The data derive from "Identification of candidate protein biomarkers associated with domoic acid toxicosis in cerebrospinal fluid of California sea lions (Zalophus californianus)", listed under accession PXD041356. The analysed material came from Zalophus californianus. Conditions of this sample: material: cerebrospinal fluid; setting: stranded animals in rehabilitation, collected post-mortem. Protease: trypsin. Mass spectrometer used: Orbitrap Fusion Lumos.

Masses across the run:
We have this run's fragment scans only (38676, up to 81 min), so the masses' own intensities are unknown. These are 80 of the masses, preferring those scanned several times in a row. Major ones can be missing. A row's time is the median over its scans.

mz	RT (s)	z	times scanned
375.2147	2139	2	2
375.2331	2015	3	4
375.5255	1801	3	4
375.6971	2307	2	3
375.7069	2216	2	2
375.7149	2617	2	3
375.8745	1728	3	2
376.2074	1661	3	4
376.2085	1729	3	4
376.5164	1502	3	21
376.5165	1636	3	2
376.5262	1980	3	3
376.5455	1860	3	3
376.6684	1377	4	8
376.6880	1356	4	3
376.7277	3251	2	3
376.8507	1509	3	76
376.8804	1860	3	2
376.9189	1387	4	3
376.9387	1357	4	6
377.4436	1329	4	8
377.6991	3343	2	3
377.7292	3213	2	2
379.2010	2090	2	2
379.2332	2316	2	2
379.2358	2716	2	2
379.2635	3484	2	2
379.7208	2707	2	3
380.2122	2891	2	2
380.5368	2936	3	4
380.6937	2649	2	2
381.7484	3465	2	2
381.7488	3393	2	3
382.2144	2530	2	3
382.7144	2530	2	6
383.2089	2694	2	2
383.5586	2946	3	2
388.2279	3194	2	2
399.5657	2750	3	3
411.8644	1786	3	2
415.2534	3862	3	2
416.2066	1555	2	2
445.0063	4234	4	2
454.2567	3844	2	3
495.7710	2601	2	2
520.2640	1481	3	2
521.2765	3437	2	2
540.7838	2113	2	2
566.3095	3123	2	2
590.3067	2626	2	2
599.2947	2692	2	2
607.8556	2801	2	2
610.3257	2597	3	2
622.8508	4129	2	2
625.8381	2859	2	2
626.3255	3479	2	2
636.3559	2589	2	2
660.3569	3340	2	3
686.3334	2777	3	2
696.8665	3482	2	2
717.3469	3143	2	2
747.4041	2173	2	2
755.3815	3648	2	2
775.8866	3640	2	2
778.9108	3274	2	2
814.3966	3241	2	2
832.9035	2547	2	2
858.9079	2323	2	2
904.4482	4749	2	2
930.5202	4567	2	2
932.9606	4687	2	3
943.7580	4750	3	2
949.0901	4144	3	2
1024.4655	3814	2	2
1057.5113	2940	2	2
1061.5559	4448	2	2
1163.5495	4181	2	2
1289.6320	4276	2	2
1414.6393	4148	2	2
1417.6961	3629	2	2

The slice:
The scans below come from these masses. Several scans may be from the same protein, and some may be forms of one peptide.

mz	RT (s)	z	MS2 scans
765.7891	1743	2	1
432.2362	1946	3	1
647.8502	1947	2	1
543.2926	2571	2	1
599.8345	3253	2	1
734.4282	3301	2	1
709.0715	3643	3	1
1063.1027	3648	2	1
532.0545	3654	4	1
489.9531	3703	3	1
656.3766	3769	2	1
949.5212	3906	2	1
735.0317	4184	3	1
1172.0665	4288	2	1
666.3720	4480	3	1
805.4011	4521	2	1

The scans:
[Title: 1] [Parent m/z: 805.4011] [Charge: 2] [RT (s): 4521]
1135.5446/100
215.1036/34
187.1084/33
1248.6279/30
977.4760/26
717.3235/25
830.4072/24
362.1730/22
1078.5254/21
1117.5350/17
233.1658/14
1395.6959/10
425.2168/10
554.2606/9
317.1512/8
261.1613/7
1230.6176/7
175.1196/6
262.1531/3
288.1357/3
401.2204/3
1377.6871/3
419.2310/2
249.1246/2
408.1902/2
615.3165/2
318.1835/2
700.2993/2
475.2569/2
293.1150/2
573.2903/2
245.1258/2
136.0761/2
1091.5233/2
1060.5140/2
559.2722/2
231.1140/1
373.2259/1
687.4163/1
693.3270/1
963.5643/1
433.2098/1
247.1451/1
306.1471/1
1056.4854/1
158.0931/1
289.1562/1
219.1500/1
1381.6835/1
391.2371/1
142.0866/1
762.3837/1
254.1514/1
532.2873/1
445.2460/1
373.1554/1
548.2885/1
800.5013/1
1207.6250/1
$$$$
Fragment assignments: 175.1196 y1, 262.1531 y2, 425.2168 y3, 554.2606 y4, 717.3235 y5, 830.4072 y6, 977.4760 y7, 1078.5254 y8, 1135.5446 y9, 1248.6279 y10, 1395.6959 y11, 215.1036 b2, 362.1730 b3, 475.2569 b4, 158.0931 y1-NH3, 245.1258 y2-NH3, 408.1902 y3-NH3, 700.2993 y5-NH3, 1060.5140 y8-H2O, 1117.5350 y9-H2O, 559.2722 y9-H2O^2+, 1230.6176 y10-H2O, 1377.6871 y11-H2O, 615.3165 b6-H2O, 762.3837 b7-H2O, 187.1084 a2, 219.1500 int(VF-CO), 231.1140 int(TF-H2O), 233.1658 int(FL-CO), 247.1451 int(VF), 249.1246 int(TF), 261.1613 int(FL), 288.1357 int(GTF-H2O), 293.1150 int(YE), 306.1471 int(GTF), 318.1835 int(FLG), 419.2310 int(FLGT), 136.0761 Y immonium
Shortlist: {"DVFLGTFLYEYSR": 0.99}
Source protein: Albumin (ALB, A0A6J2DJK1)

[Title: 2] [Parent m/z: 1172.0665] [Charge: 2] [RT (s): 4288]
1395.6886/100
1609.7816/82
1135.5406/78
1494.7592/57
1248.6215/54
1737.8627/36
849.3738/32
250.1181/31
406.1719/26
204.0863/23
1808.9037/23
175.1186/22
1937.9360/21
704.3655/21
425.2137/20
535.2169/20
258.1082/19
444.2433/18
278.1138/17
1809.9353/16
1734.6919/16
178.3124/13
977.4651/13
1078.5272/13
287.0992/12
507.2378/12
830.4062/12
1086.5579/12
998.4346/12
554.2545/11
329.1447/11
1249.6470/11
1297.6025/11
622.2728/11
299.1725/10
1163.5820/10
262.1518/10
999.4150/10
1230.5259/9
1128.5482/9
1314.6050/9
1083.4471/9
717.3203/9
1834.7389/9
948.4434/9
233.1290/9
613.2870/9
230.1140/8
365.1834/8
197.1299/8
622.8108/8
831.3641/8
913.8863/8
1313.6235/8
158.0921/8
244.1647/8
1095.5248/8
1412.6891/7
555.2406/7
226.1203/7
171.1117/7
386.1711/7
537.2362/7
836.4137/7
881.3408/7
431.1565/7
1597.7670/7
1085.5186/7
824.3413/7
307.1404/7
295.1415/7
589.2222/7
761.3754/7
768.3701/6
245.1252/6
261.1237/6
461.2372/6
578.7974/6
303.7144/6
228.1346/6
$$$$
Relative to scan 1, the neutral mass is about 733.33 Da heavier. Shared peaks include that scan's y4, y5, y6, y7, y8, y9, y10 and y11. Moved by the same mass: scan 1's b2 to 948.4434 (b8 here), b3 to 1095.5248 (b9 here).
Fragment assignments: 175.1186 y1, 262.1518 y2, 425.2137 y3, 554.2545 y4, 717.3203 y5, 830.4062 y6, 977.4651 y7, 1078.5272 y8, 1135.5406 y9, 1248.6215 y10, 1395.6886 y11, 1494.7592 y12, 1609.7816 y13, 1737.8627 y14, 1808.9037 y15, 1937.9360 y16, 278.1138 b2, 406.1719 b3, 535.2169 b4, 849.3738 b7, 948.4434 b8, 1095.5248 b9, 158.0921 y1-NH3, 245.1252 y2-NH3, 537.2362 y4-NH3, 589.2222 b5-NH3, 831.3641 b7-H2O, 250.1181 a2, 171.1117 int(LG), 230.1140 int(QE-CO), 258.1082 int(QE), 329.1447 int(QEA)
Shortlist: {"NYQEAKDVFLGTFLYEYSR": 0.99}
Source protein: Albumin (ALB, A0A6J2DJK1)

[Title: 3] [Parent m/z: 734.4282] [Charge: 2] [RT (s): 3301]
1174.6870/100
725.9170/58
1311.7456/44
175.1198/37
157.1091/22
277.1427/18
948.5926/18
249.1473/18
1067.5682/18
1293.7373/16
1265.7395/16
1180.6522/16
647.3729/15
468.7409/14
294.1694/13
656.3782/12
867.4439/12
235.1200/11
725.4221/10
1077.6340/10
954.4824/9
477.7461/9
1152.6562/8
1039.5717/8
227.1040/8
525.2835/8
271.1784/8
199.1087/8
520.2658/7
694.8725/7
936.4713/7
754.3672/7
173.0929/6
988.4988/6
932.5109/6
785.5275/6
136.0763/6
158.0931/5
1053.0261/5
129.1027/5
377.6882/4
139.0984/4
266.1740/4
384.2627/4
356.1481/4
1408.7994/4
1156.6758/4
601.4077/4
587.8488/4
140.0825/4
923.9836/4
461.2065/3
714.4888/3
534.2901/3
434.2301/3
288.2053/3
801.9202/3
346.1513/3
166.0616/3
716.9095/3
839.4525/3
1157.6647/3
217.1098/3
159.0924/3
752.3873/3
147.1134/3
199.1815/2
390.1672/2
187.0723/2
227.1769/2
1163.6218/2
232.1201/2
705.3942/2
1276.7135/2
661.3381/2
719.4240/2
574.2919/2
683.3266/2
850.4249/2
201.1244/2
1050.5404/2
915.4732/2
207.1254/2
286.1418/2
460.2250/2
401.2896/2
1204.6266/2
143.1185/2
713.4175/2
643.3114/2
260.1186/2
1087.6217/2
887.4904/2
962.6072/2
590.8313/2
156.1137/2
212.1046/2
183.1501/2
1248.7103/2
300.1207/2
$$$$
Fragment assignments: 175.1198 y1, 288.2053 y2, 401.2896 y3, 601.4077 y5, 714.4888 y6, 785.5275 y7, 948.5926 y8, 1077.6340 y9, 1174.6870 y10, 587.8488 y10^2+, 1311.7456 y11, 656.3782 y11^2+, 294.1694 b2, 520.2658 b4, 683.3266 b5, 754.3672 b6, 377.6882 b6^2+, 867.4439 b7, 434.2301 b7^2+, 954.4824 b8, 477.7461 b8^2+, 1067.5682 b9, 534.2901 b9^2+, 1180.6522 b10, 590.8313 b10^2+, 1293.7373 b11, 647.3729 b11^2+, 157.1091 y1-H2O, 158.0931 y1-NH3, 271.1784 y2-NH3, 384.2627 y3-NH3, 1156.6758 y10-H2O, 1157.6647 y10-NH3, 277.1427 b2-NH3, 850.4249 b7-NH3, 936.4713 b8-H2O, 468.7409 b8-H2O^2+, 1050.5404 b9-NH3, 525.2835 b9-H2O^2+, 1163.6218 b10-NH3, 1276.7135 b11-NH3, 266.1740 a2, 839.4525 a7, 1039.5717 a9, 1152.6562 a10, 1265.7395 a11, 725.4221 p-H2O^2+, 725.9170 p-NH3^2+, 199.1087 int(PE-CO), 199.1815 int(LL-CO), 201.1244 int(IS), 207.1254 int(HP-CO), 227.1040 int(PE), 227.1769 int(LL), 235.1200 int(HP), 390.1672 int(PEY), 461.2065 int(PEYA), 574.2919 int(PEYAI), 136.0763 Y immonium
Shortlist: {"RHPEYAISLLLR": 0.99}
Source protein: Albumin (ALB, A0A6J2DJK1)

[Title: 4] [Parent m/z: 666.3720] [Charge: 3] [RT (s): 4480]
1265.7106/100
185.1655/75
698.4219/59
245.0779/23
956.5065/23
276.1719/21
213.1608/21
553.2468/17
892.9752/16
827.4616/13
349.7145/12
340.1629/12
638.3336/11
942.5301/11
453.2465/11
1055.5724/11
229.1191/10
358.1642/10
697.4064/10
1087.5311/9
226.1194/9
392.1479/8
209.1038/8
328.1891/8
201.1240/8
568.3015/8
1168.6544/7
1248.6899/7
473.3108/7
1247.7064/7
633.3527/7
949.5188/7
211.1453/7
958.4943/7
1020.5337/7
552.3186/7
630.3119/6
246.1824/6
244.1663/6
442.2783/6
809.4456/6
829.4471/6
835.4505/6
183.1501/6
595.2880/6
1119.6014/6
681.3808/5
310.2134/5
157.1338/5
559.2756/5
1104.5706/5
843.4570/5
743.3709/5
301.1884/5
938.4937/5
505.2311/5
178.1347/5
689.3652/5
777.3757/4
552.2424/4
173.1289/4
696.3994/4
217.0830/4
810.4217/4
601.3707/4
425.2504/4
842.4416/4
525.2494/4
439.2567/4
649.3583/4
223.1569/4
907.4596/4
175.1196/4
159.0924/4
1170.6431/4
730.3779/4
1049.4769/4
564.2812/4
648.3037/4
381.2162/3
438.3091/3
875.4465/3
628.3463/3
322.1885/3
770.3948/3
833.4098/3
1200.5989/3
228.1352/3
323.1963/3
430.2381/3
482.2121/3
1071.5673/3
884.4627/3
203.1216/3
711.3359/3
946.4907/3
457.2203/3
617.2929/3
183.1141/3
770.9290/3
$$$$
Fragment assignments: 246.1824 y2, 473.3108 y4, 601.3707 y5, 301.1884 y5^2+, 698.4219 y6, 349.7145 y6^2+, 827.4616 y7, 956.5065 y8, 1055.5724 y9, 1168.6544 y10, 1265.7106 y11, 633.3527 y11^2+, 697.4064 y12^2+, 770.9290 y13^2+, 835.4505 y14^2+, 892.9752 y15^2+, 949.5188 y16^2+, 213.1608 b2, 328.1891 b3, 829.4471 b7, 942.5301 b8, 1170.6431 b10, 809.4456 y7-H2O, 938.4937 y8-H2O, 1247.7064 y11-H2O, 1248.6899 y11-NH3, 884.4627 y15-NH3^2+, 185.1655 a2, 183.1501 int(PL-CO), 201.1240 int(LD-CO), 211.1453 int(PL), 217.0830 int(DE-CO), 226.1194 int(PQ), 228.1352 int(NL), 229.1191 int(LD), 245.0779 int(DE), 276.1719 int(FK), 310.2134 int(PLV), 340.1629 int(PQN), 358.1642 int(LDE), 392.1479 int(DEF), 438.3091 int(KPLV), 439.2567 int(PLVE), 453.2465 int(PQNL), 505.2311 int(LDEF), 552.3186 int(PQNLV), 568.3015 int(PLVEE)
Shortlist: {"VLDEFKPLVEEPQNLVK": 0.99}
Source protein: Albumin (ALB, A0A6J2DJK1)

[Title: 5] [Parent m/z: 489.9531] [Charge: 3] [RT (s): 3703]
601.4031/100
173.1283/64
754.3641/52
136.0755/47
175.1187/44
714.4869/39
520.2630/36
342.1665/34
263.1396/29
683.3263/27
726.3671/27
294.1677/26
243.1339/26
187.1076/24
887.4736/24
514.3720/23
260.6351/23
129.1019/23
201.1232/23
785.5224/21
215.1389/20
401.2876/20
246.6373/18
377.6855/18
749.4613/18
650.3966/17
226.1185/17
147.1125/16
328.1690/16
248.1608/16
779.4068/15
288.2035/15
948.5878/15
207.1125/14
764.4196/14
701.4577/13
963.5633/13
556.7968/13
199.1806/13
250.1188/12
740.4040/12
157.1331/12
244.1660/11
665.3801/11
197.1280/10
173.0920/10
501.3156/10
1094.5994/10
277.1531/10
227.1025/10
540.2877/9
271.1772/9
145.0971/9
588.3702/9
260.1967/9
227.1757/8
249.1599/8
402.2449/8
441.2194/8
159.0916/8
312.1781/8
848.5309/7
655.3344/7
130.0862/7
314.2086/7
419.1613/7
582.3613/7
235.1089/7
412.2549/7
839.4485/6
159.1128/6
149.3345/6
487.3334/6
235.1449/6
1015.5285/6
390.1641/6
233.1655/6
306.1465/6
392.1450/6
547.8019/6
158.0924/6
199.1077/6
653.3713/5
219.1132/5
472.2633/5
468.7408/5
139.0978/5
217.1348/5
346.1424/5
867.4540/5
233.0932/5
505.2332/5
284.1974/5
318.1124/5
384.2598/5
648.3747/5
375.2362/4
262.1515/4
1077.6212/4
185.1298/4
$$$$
Same neutral mass as scan 3, at another charge, but 7 min later. The peaks in common include that scan's y1, y2, y3, y5, y6, y7, y8 and y9.
Fragment assignments: 175.1187 y1, 288.2035 y2, 401.2876 y3, 514.3720 y4, 601.4031 y5, 714.4869 y6, 785.5224 y7, 948.5878 y8, 1077.6212 y9, 294.1677 b2, 520.2630 b4, 260.6351 b4^2+, 683.3263 b5, 342.1665 b5^2+, 754.3641 b6, 377.6855 b6^2+, 867.4540 b7, 158.0924 y1-NH3, 271.1772 y2-NH3, 384.2598 y3-NH3, 187.1076 b3-H2O^2+, 468.7408 b8-H2O^2+, 655.3344 a5, 726.3671 a6, 839.4485 a7, 157.1331 int(AI-CO), 173.1283 int(IS-CO), 185.1298 int(AI), 199.1077 int(PE-CO), 199.1806 int(LL-CO), 201.1232 int(IS), 207.1125 int(YA-CO), 227.1025 int(PE), 227.1757 int(LL), 235.1089 int(YA), 314.2086 int(ISL), 390.1641 int(PEY), 136.0755 Y immonium
Shortlist: {"RHPEYAISLLLR": 0.99}
Source protein: Albumin (ALB, A0A6J2DJK1)

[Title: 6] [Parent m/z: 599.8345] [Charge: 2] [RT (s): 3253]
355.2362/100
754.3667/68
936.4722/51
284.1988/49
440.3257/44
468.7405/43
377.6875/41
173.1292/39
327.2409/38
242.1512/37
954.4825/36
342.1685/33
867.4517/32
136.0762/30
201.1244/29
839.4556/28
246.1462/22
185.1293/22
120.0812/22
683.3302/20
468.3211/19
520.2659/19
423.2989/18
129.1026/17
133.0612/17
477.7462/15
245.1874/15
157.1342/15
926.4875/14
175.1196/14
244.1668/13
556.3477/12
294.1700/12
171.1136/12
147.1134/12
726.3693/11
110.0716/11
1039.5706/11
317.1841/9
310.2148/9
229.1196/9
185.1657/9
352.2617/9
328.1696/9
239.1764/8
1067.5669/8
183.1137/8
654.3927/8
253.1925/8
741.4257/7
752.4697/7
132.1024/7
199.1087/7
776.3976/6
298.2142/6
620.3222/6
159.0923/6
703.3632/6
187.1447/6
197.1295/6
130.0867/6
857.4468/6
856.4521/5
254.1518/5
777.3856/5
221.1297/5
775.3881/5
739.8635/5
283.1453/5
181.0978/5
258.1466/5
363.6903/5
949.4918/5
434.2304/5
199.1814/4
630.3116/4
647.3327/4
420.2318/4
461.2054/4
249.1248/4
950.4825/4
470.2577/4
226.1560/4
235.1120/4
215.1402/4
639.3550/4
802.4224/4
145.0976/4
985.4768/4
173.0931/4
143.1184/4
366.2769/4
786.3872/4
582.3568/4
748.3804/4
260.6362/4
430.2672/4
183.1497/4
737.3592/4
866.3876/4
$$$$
Relative to scan 5, the neutral mass is about 269.18 Da lighter. Shared peaks include that scan's b2, b4, b5, b5^2+, b6, b6^2+ and b7. Shifted by that mass: scan 5's y3 to 132.1024 (y1 here), y4 to 245.1874 (y2 here).
Fragment assignments: 132.1024 y1, 245.1874 y2, 294.1700 b2, 520.2659 b4, 683.3302 b5, 342.1685 b5^2+, 754.3667 b6, 377.6875 b6^2+, 867.4517 b7, 434.2304 b7^2+, 954.4825 b8, 477.7462 b8^2+, 1067.5669 b9, 936.4722 b8-H2O, 468.7405 b8-H2O^2+, 726.3693 a6, 839.4556 a7, 926.4875 a8, 1039.5706 a9, 461.2054 int(PEYA), 110.0716 H immonium, 136.0762 Y immonium
Shortlist: {"RHPEYAISLL": 0.99}
Source protein: Albumin (ALB, A0A6J2DJK1)

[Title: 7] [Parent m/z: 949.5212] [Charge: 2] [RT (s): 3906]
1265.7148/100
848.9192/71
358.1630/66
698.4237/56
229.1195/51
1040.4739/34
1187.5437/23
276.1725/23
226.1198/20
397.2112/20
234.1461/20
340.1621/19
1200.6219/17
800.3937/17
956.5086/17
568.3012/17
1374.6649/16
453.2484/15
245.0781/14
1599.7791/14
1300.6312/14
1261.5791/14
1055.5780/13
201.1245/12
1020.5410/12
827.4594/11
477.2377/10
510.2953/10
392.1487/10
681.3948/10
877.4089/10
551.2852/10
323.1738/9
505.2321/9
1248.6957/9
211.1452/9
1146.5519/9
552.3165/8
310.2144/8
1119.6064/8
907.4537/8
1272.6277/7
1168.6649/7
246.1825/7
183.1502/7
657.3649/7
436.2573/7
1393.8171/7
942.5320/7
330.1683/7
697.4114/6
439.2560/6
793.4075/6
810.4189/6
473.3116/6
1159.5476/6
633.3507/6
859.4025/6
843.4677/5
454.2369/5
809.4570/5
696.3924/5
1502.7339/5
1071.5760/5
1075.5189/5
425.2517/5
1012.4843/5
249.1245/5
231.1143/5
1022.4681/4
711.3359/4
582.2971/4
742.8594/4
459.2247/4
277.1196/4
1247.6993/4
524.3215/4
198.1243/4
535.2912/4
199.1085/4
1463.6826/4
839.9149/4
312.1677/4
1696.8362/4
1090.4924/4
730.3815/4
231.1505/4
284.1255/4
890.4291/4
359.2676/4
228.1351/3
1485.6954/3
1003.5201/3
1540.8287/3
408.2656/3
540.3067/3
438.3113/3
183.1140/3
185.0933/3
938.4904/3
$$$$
Against scan 4, the neutral mass is about 99.07 Da lighter. Recurring here: that scan's y4, y6, y7, y8, y9, y10, y11 and y12^2+. Moved by the same mass: scan 4's b3 to 229.1195 (b2 here), b7 to 730.3815 (b6 here), b8 to 843.4677 (b7 here), b10 to 1071.5760 (b9 here).
Fragment assignments: 246.1825 y2, 359.2676 y3, 473.3116 y4, 698.4237 y6, 827.4594 y7, 956.5086 y8, 1055.5780 y9, 1168.6649 y10, 1265.7148 y11, 1393.8171 y12, 697.4114 y12^2+, 229.1195 b2, 358.1630 b3, 505.2321 b4, 730.3815 b6, 843.4677 b7, 942.5320 b8, 1071.5760 b9, 1200.6219 b10, 681.3948 y6-NH3, 809.4570 y7-H2O, 1247.6993 y11-H2O, 1248.6957 y11-NH3, 201.1245 a2, 330.1683 a3, 477.2377 a4, 183.1502 int(PL-CO), 198.1243 int(PQ-CO), 211.1452 int(PL), 226.1198 int(PQ), 228.1351 int(NL), 245.0781 int(DE), 249.1245 int(EF-CO), 276.1725 int(FK), 277.1196 int(EF), 310.2144 int(PLV), 340.1621 int(PQN), 392.1487 int(DEF), 438.3113 int(KPLV), 439.2560 int(PLVE), 453.2484 int(PQNL), 552.3165 int(PQNLV), 568.3012 int(PLVEE)
Shortlist: {"LDEFKPLVEEPQNLVK": 0.99}
Source protein: Albumin (ALB, A0A6J2DJK1)

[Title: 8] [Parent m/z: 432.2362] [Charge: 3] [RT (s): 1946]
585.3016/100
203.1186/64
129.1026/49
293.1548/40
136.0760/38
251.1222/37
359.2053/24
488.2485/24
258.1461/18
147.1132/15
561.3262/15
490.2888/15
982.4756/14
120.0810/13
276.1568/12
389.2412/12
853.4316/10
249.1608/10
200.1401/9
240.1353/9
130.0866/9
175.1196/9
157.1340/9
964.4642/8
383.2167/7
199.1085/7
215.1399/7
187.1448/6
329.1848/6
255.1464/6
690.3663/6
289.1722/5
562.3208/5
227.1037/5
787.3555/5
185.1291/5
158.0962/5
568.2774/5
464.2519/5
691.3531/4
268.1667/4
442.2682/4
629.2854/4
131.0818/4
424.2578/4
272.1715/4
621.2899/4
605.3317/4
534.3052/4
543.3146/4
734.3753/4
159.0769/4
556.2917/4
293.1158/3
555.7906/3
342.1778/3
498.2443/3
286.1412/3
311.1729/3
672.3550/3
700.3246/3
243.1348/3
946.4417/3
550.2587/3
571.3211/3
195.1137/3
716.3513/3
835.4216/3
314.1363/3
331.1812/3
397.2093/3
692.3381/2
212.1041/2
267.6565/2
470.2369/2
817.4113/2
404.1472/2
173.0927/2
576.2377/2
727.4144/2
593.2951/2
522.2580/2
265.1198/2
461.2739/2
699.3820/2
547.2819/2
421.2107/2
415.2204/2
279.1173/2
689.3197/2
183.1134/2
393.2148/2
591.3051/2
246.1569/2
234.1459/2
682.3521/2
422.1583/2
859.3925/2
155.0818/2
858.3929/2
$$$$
Fragment assignments: 147.1132 y1, 276.1568 y2, 389.2412 y3, 490.2888 y4, 561.3262 y5, 690.3663 y6, 853.4316 y7, 982.4756 y8, 555.7906 y9^2+, 591.3051 y10^2+, 185.1291 b2, 442.2682 b4, 605.3317 b5, 734.3753 b6, 129.1026 y1-H2O, 130.0866 y1-NH3, 258.1461 y2-H2O, 543.3146 y5-H2O, 672.3550 y6-H2O, 835.4216 y7-H2O, 964.4642 y8-H2O, 547.2819 y9-NH3^2+, 424.2578 b4-H2O, 157.1340 a2, 311.1729 int(AKE-H2O), 329.1848 int(AKE), 404.1472 int(EYE-H2O), 415.2204 int(EATL), 421.2107 int(KEY), 422.1583 int(EYE), 136.0760 Y immonium, 556.2917 y9^2+ 13C
Shortlist: {"LAKEYEATLEK": 0.99}
Source protein: Albumin (ALB, A0A6J2DJK1)

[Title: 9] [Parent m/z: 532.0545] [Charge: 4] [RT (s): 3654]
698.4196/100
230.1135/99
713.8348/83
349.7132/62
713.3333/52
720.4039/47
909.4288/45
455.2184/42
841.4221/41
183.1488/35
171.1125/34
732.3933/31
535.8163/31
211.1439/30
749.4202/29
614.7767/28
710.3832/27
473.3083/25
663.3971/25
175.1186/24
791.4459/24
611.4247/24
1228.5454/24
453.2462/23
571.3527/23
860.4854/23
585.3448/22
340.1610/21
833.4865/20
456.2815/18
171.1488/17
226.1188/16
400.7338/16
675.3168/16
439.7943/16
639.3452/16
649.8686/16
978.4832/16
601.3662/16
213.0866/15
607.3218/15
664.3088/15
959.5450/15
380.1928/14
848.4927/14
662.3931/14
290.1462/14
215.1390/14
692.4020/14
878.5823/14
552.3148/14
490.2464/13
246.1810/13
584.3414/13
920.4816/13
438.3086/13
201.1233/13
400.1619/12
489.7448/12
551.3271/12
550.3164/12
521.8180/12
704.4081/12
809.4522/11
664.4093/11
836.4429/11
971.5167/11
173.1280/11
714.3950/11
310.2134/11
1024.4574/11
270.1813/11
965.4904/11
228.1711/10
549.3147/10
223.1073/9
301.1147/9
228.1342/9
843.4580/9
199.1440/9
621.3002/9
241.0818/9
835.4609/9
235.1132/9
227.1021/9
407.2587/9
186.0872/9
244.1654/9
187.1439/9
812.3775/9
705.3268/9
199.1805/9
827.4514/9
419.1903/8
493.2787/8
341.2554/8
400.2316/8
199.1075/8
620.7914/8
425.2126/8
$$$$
Against scan 4, this peptide measures about 128.09 Da heavier. The peaks in common include scan 4's y2, y4, y5, y6, y6^2+ and y14^2+. Shifted by that mass: that scan's b2 to 341.2554 (b3 here), b3 to 456.2815 (b4 here).
Fragment assignments: 246.1810 y2, 473.3083 y4, 601.3662 y5, 698.4196 y6, 349.7132 y6^2+, 835.4609 y14^2+, 228.1711 b2, 341.2554 b3, 456.2815 b4, 732.3933 b6, 860.4854 b7, 535.8163 b9^2+, 585.3448 b10^2+, 649.8686 b11^2+, 714.3950 b12^2+, 584.3414 y5-NH3, 809.4522 y7-H2O, 211.1439 b2-NH3, 843.4580 b7-NH3, 310.2134 int(PLV), 340.1610 int(PQN), 438.3086 int(KPLV), 453.2462 int(PQNL), 552.3148 int(PQNLV)
Shortlist: {"KVLDEFKPLVEEPQNLVK": 0.99}
Source protein: Albumin (ALB, A0A6J2DJK1)

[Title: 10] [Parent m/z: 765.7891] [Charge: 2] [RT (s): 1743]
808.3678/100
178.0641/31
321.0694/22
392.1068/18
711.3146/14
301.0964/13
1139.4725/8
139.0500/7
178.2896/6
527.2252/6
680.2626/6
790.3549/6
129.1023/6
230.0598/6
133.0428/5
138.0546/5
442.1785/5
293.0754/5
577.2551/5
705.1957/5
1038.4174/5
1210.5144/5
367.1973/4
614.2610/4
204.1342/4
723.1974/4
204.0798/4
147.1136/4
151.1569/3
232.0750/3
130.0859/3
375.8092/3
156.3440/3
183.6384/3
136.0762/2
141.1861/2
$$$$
Fragment assignments: 147.1136 y1, 204.1342 y2, 367.1973 y3, 527.2252 y4, 614.2610 y5, 711.3146 y6, 808.3678 y7, 1038.4174 y9, 1139.4725 y10, 1210.5144 y11, 321.0694 b2, 392.1068 b3, 723.1974 b6, 129.1023 y1-H2O, 130.0859 y1-NH3, 790.3549 y7-H2O, 705.1957 b6-H2O, 133.0428 a1, 293.0754 a2, 204.0798 int(C[+57.0215]A-CO), 232.0750 int(C[+57.0215]A), 442.1785 int(PPSC[+57.0215]), 136.0762 Y immonium
Shortlist: {"C[+57.0215]C[+57.0215]ATDDPPSC[+57.0215]YGK": 0.99}
Source protein: Albumin (ALB, A0A6J2DJK1)

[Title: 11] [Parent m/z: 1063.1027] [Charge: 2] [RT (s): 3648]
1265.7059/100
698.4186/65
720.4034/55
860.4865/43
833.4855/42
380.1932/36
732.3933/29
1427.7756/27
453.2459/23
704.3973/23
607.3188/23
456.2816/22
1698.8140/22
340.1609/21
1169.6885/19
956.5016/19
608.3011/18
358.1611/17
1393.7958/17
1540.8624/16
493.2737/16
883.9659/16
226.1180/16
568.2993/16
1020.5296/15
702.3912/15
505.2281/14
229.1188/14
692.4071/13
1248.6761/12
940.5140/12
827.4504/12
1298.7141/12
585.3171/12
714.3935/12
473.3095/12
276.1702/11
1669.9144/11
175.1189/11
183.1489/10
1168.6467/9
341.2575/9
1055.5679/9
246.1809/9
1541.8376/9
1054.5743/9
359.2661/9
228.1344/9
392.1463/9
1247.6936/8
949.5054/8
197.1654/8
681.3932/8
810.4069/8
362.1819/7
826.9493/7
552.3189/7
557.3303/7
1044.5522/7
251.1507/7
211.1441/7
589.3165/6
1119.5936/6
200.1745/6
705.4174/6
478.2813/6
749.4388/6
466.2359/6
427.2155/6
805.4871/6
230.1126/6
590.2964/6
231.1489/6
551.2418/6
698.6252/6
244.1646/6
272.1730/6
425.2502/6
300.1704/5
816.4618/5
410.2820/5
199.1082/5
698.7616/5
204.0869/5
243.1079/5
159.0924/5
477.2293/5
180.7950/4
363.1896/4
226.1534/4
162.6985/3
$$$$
Same neutral mass as scan 9, at another charge and at about the same time. Shared peaks include that scan's b3, b4, b6, b7, b12^2+, y2, y4 and y6.
Fragment assignments: 246.1809 y2, 359.2661 y3, 473.3095 y4, 698.4186 y6, 827.4504 y7, 956.5016 y8, 1055.5679 y9, 1168.6467 y10, 1265.7059 y11, 1393.7958 y12, 1540.8624 y13, 1669.9144 y14, 949.5054 y16^2+, 341.2575 b3, 456.2816 b4, 585.3171 b5, 732.3933 b6, 860.4865 b7, 1169.6885 b10, 1298.7141 b11, 1427.7756 b12, 714.3935 b12^2+, 826.9493 b14^2+, 883.9659 b15^2+, 940.5140 b16^2+, 681.3932 y6-NH3, 1247.6936 y11-H2O, 1248.6761 y11-NH3, 211.1441 b2-NH3, 568.2993 b5-NH3, 200.1745 a2, 557.3303 a5, 704.3973 a6, 1054.5743 p-NH3^2+, 226.1180 int(PQ), 226.1534 int(KP), 228.1344 int(NL), 229.1188 int(LD), 243.1079 int(QN), 276.1702 int(FK), 340.1609 int(PQN), 358.1611 int(LDE), 392.1463 int(DEF), 453.2459 int(PQNL), 505.2281 int(LDEF)
Shortlist: {"KVLDEFKPLVEEPQNLVK": 0.99}
Source protein: Albumin (ALB, A0A6J2DJK1)

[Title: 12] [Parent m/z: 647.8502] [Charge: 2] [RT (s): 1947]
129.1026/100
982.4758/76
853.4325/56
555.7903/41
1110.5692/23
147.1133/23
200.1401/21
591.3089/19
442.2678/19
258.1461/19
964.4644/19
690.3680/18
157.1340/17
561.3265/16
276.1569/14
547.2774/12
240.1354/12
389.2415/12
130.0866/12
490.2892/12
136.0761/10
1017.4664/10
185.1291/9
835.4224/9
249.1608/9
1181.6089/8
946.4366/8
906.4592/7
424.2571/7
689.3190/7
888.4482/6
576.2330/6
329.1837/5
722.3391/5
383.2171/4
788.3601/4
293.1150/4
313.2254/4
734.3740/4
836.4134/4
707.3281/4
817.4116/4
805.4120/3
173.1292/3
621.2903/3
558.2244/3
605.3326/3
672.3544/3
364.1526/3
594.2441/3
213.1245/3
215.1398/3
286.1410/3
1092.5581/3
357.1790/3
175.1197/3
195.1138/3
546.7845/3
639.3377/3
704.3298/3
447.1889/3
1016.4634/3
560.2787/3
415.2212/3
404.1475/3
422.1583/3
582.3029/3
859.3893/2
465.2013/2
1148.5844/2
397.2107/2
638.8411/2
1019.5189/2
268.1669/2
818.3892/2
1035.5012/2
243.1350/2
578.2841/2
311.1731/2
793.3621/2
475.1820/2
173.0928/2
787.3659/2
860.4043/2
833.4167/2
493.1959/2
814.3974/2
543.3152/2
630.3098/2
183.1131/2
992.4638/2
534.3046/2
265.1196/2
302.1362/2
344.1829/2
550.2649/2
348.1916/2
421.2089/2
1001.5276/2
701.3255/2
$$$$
Same neutral mass as scan 8, at another charge and at about the same time. Shared peaks include scan 8's y3, y4, y5, y6, y7, y8, y9^2+ and y10^2+.
Fragment assignments: 147.1133 y1, 276.1569 y2, 389.2415 y3, 490.2892 y4, 561.3265 y5, 690.3680 y6, 853.4325 y7, 982.4758 y8, 1110.5692 y9, 555.7903 y9^2+, 1181.6089 y10, 591.3089 y10^2+, 185.1291 b2, 313.2254 b3, 442.2678 b4, 605.3326 b5, 734.3740 b6, 805.4120 b7, 906.4592 b8, 1148.5844 b10, 129.1026 y1-H2O, 130.0866 y1-NH3, 258.1461 y2-H2O, 543.3152 y5-H2O, 672.3544 y6-H2O, 835.4224 y7-H2O, 836.4134 y7-NH3, 964.4644 y8-H2O, 1092.5581 y9-H2O, 546.7845 y9-H2O^2+, 547.2774 y9-NH3^2+, 582.3029 y10-H2O^2+, 424.2571 b4-H2O, 888.4482 b8-H2O, 1001.5276 b9-H2O, 157.1340 a2, 638.8411 p-H2O^2+, 639.3377 p-NH3^2+, 173.0928 int(AT), 200.1401 int(AK), 215.1398 int(TL), 243.1350 int(LE), 265.1196 int(EY-CO), 293.1150 int(EY), 302.1362 int(EAT), 311.1731 int(AKE-H2O), 329.1837 int(AKE), 344.1829 int(TLE), 364.1526 int(YEA), 404.1475 int(EYE-H2O), 415.2212 int(EATL), 421.2089 int(KEY), 422.1583 int(EYE), 465.2013 int(YEAT), 493.1959 int(EYEA), 136.0761 Y immonium
Shortlist: {"LAKEYEATLEK": 0.99}
Source protein: Albumin (ALB, A0A6J2DJK1)

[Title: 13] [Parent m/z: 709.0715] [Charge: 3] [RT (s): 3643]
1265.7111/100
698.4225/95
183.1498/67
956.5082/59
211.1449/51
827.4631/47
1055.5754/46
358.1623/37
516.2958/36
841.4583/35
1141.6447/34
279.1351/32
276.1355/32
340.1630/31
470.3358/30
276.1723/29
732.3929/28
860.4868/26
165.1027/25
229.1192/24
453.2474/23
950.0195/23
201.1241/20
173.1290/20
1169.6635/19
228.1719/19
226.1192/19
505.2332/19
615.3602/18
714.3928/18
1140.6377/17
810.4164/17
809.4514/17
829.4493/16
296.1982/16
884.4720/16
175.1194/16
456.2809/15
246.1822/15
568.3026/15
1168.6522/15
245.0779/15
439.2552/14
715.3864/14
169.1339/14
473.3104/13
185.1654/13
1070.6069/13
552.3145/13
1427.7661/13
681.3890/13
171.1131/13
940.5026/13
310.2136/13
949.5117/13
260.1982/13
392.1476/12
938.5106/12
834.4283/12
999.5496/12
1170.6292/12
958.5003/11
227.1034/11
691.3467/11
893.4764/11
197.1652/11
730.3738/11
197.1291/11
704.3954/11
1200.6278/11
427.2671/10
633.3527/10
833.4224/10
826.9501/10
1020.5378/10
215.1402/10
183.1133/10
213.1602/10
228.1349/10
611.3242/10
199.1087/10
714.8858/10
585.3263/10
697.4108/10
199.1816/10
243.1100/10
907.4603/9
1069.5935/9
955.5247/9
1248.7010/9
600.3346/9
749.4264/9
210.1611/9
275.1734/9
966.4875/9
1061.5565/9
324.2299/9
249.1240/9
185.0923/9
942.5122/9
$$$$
Same neutral mass as scan 11, at another charge and at about the same time. Recurring here: scan 11's y4, y6, y7, y8, y9, y10, y11 and y16^2+.
Fragment assignments: 246.1822 y2, 473.3104 y4, 698.4225 y6, 827.4631 y7, 956.5082 y8, 1055.5754 y9, 1168.6522 y10, 1265.7111 y11, 633.3527 y11^2+, 697.4108 y12^2+, 949.5117 y16^2+, 228.1719 b2, 456.2809 b4, 585.3263 b5, 732.3929 b6, 860.4868 b7, 1070.6069 b9, 1427.7661 b12, 714.3928 b12^2+, 826.9501 b14^2+, 940.5026 b16^2+, 681.3890 y6-NH3, 809.4514 y7-H2O, 938.5106 y8-H2O, 1248.7010 y11-NH3, 884.4720 y15-NH3^2+, 210.1611 b2-H2O, 211.1449 b2-NH3, 324.2299 b3-NH3, 439.2552 b4-NH3, 568.3026 b5-NH3, 704.3954 a6, 185.1654 int(VL-CO), 199.1087 int(EP-CO), 201.1241 int(LD-CO), 213.1602 int(VL), 226.1192 int(PQ), 227.1034 int(EP), 228.1349 int(NL), 229.1192 int(LD), 243.1100 int(QN), 245.0779 int(DE), 276.1723 int(FK), 310.2136 int(PLV), 340.1630 int(PQN), 358.1623 int(LDE), 392.1476 int(DEF), 453.2474 int(PQNL), 505.2332 int(LDEF), 552.3145 int(PQNLV), 950.0195 y16^2+ 13C, 1169.6635 y10 13C
Shortlist: {"KVLDEFKPLVEEPQNLVK": 0.99}
Source protein: Albumin (ALB, A0A6J2DJK1)

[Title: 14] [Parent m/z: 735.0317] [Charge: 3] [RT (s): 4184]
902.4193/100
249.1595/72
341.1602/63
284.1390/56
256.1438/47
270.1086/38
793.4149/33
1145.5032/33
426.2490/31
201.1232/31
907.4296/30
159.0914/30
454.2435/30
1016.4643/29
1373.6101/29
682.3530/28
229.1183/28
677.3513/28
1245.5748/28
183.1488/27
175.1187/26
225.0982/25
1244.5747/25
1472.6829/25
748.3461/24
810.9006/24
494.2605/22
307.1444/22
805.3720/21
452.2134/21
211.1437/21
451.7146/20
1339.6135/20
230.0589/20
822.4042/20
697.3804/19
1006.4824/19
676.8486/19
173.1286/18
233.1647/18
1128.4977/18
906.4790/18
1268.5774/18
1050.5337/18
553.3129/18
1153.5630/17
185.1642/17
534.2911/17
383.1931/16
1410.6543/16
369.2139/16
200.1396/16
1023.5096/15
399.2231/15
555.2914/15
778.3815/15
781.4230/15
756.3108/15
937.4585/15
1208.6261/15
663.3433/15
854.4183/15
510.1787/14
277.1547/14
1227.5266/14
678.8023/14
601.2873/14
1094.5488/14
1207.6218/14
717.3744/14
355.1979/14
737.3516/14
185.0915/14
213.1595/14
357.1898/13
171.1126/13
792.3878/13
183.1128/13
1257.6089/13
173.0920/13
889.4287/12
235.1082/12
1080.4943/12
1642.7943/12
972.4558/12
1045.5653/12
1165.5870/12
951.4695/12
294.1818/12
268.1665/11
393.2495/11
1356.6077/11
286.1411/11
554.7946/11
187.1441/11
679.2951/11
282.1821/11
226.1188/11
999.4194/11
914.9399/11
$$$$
Fragment assignments: 307.1444 y2, 663.3433 y5, 778.3815 y6, 907.4296 y7, 1006.4824 y8, 1153.5630 y9, 1268.5774 y10, 1339.6135 y11, 1410.6543 y12, 810.9006 y14^2+, 854.4183 y15^2+, 211.1437 b2, 268.1665 b3, 383.1931 b4, 1050.5337 b11, 183.1488 a2, 355.1979 a4
Shortlist: {"LPGDLSPLAADFVEDKEVC[+57.0215]K": 0.90}
Source protein: Albumin (ALB, A0A6J2DJK1)

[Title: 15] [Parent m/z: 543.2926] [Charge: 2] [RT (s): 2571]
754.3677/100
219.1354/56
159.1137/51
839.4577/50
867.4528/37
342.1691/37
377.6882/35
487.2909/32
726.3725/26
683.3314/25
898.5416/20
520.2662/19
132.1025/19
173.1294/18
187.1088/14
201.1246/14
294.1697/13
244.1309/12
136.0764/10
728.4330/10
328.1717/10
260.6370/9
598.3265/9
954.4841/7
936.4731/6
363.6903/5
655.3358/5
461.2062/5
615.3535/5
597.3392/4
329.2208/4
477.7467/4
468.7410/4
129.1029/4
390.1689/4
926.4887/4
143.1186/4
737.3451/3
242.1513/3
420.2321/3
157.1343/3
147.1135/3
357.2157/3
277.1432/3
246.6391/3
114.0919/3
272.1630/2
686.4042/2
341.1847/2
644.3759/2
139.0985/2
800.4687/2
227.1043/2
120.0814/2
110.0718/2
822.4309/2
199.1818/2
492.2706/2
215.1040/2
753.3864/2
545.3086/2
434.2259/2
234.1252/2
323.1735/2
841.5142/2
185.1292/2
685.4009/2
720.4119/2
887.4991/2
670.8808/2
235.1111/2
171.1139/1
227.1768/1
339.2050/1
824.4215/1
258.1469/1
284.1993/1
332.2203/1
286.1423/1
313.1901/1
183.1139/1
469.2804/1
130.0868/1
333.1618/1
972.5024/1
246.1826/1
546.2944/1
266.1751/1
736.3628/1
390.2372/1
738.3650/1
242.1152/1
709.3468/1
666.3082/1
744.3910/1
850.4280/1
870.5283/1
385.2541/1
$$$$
Against scan 6, the neutral mass is about 113.08 Da lighter. Shared peaks include that scan's b5^2+, b6, b6^2+, b7, b7^2+, b8, b8^2+ and y1.
Fragment assignments: 132.1025 y1, 219.1354 y2, 332.2203 y3, 294.1697 b2, 520.2662 b4, 260.6370 b4^2+, 683.3314 b5, 342.1691 b5^2+, 754.3677 b6, 377.6882 b6^2+, 867.4528 b7, 434.2259 b7^2+, 954.4841 b8, 477.7467 b8^2+, 114.0919 y1-H2O, 201.1246 y2-H2O, 277.1432 b2-NH3, 666.3082 b5-NH3, 333.1618 b5-H2O^2+, 736.3628 b6-H2O, 737.3451 b6-NH3, 850.4280 b7-NH3, 936.4731 b8-H2O, 468.7410 b8-H2O^2+, 266.1751 a2, 492.2706 a4, 655.3358 a5, 726.3725 a6, 839.4577 a7, 926.4887 a8, 157.1343 int(AI-CO), 185.1292 int(AI), 227.1043 int(PE), 235.1111 int(YA), 272.1630 int(AIS), 390.1689 int(PEY), 461.2062 int(PEYA), 110.0718 H immonium, 136.0764 Y immonium
Shortlist: {"RHPEYAISL": 0.99}
Source protein: Albumin (ALB, A0A6J2DJK1)

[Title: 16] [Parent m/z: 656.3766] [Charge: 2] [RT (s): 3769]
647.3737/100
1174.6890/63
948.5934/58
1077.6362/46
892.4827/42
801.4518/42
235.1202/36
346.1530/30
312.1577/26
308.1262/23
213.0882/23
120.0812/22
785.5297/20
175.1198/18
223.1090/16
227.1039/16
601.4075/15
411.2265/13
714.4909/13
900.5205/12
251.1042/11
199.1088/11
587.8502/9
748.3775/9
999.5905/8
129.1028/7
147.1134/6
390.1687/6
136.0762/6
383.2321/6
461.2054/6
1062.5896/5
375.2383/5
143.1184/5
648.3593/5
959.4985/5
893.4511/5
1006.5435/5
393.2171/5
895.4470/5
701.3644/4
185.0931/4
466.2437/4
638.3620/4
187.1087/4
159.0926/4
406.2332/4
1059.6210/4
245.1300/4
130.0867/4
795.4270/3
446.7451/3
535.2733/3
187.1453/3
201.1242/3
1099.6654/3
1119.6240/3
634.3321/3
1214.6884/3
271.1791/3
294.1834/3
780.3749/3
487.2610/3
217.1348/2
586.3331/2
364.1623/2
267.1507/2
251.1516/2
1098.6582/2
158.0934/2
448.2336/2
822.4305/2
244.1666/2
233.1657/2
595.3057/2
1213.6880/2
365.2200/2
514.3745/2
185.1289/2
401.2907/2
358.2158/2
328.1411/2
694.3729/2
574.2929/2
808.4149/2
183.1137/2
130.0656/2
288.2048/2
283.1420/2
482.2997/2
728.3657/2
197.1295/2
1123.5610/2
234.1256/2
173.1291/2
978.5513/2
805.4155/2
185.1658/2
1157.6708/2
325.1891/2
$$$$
Relative to scan 5, the neutral mass is about 156.10 Da lighter. Shared peaks include scan 5's y2, y3, y4, y5, y6, y7, y8 and y9. Shifted by that mass: that scan's b4 to 364.1623 (b3 here).
Fragment assignments: 175.1198 y1, 288.2048 y2, 401.2907 y3, 514.3745 y4, 601.4075 y5, 714.4909 y6, 785.5297 y7, 948.5934 y8, 1077.6362 y9, 1174.6890 y10, 587.8502 y10^2+, 235.1202 b2, 364.1623 b3, 158.0934 y1-NH3, 271.1791 y2-NH3, 1059.6210 y9-H2O, 1157.6708 y10-NH3, 346.1530 b3-H2O, 780.3749 b7-H2O, 893.4511 b8-H2O, 1006.5435 b9-H2O, 1119.6240 b10-H2O, 647.3737 p-H2O^2+, 173.1291 int(IS-CO), 183.1137 int(IS-H2O), 185.1289 int(AI), 199.1088 int(PE-CO), 201.1242 int(IS), 227.1039 int(PE), 390.1687 int(PEY), 461.2054 int(PEYA), 574.2929 int(PEYAI), 136.0762 Y immonium
Shortlist: {"HPEYAISLLLR": 0.99}
Source protein: Albumin (ALB, A0A6J2DJK1)
Apparently also in the isolation window: LHGGTPANFLDVGGGATVHQVTEAFK/4 at m/z 656.59, with 147.1134 y1, 251.1516 b2, 294.1834 y2, 365.2200 y3, 466.2437 b5, 634.3321 b7, 748.3775 b8, 895.4470 b9, 959.4985 y8, 1123.5610 b11

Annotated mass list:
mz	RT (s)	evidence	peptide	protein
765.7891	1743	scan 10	C[+57.0215]C[+57.0215]ATDDPPSC[+57.0215]YGK	ALB
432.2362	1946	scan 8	LAKEYEATLEK	ALB
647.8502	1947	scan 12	LAKEYEATLEK	ALB
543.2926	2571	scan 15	RHPEYAISL	ALB
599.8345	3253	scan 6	RHPEYAISLL	ALB
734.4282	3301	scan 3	RHPEYAISLLLR	ALB
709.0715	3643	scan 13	KVLDEFKPLVEEPQNLVK	ALB
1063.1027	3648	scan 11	KVLDEFKPLVEEPQNLVK	ALB
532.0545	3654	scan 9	KVLDEFKPLVEEPQNLVK	ALB
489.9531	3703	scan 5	RHPEYAISLLLR	ALB
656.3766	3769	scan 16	HPEYAISLLLR	ALB
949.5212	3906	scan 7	LDEFKPLVEEPQNLVK	ALB
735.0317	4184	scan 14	LPGDLSPLAADFVEDKEVC[+57.0215]K	ALB
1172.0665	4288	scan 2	NYQEAKDVFLGTFLYEYSR	ALB
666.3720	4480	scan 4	VLDEFKPLVEEPQNLVK	ALB
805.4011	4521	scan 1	DVFLGTFLYEYSR	ALB

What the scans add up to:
- Scans 1, 2, 3, 4, 5, 6, 7, 8, 9, 10, 11, 12, 13, 14, 15 and 16: 12 peptides of Albumin (ALB, A0A6J2DJK1). These scans cover residues 322-413 of its 608 residues.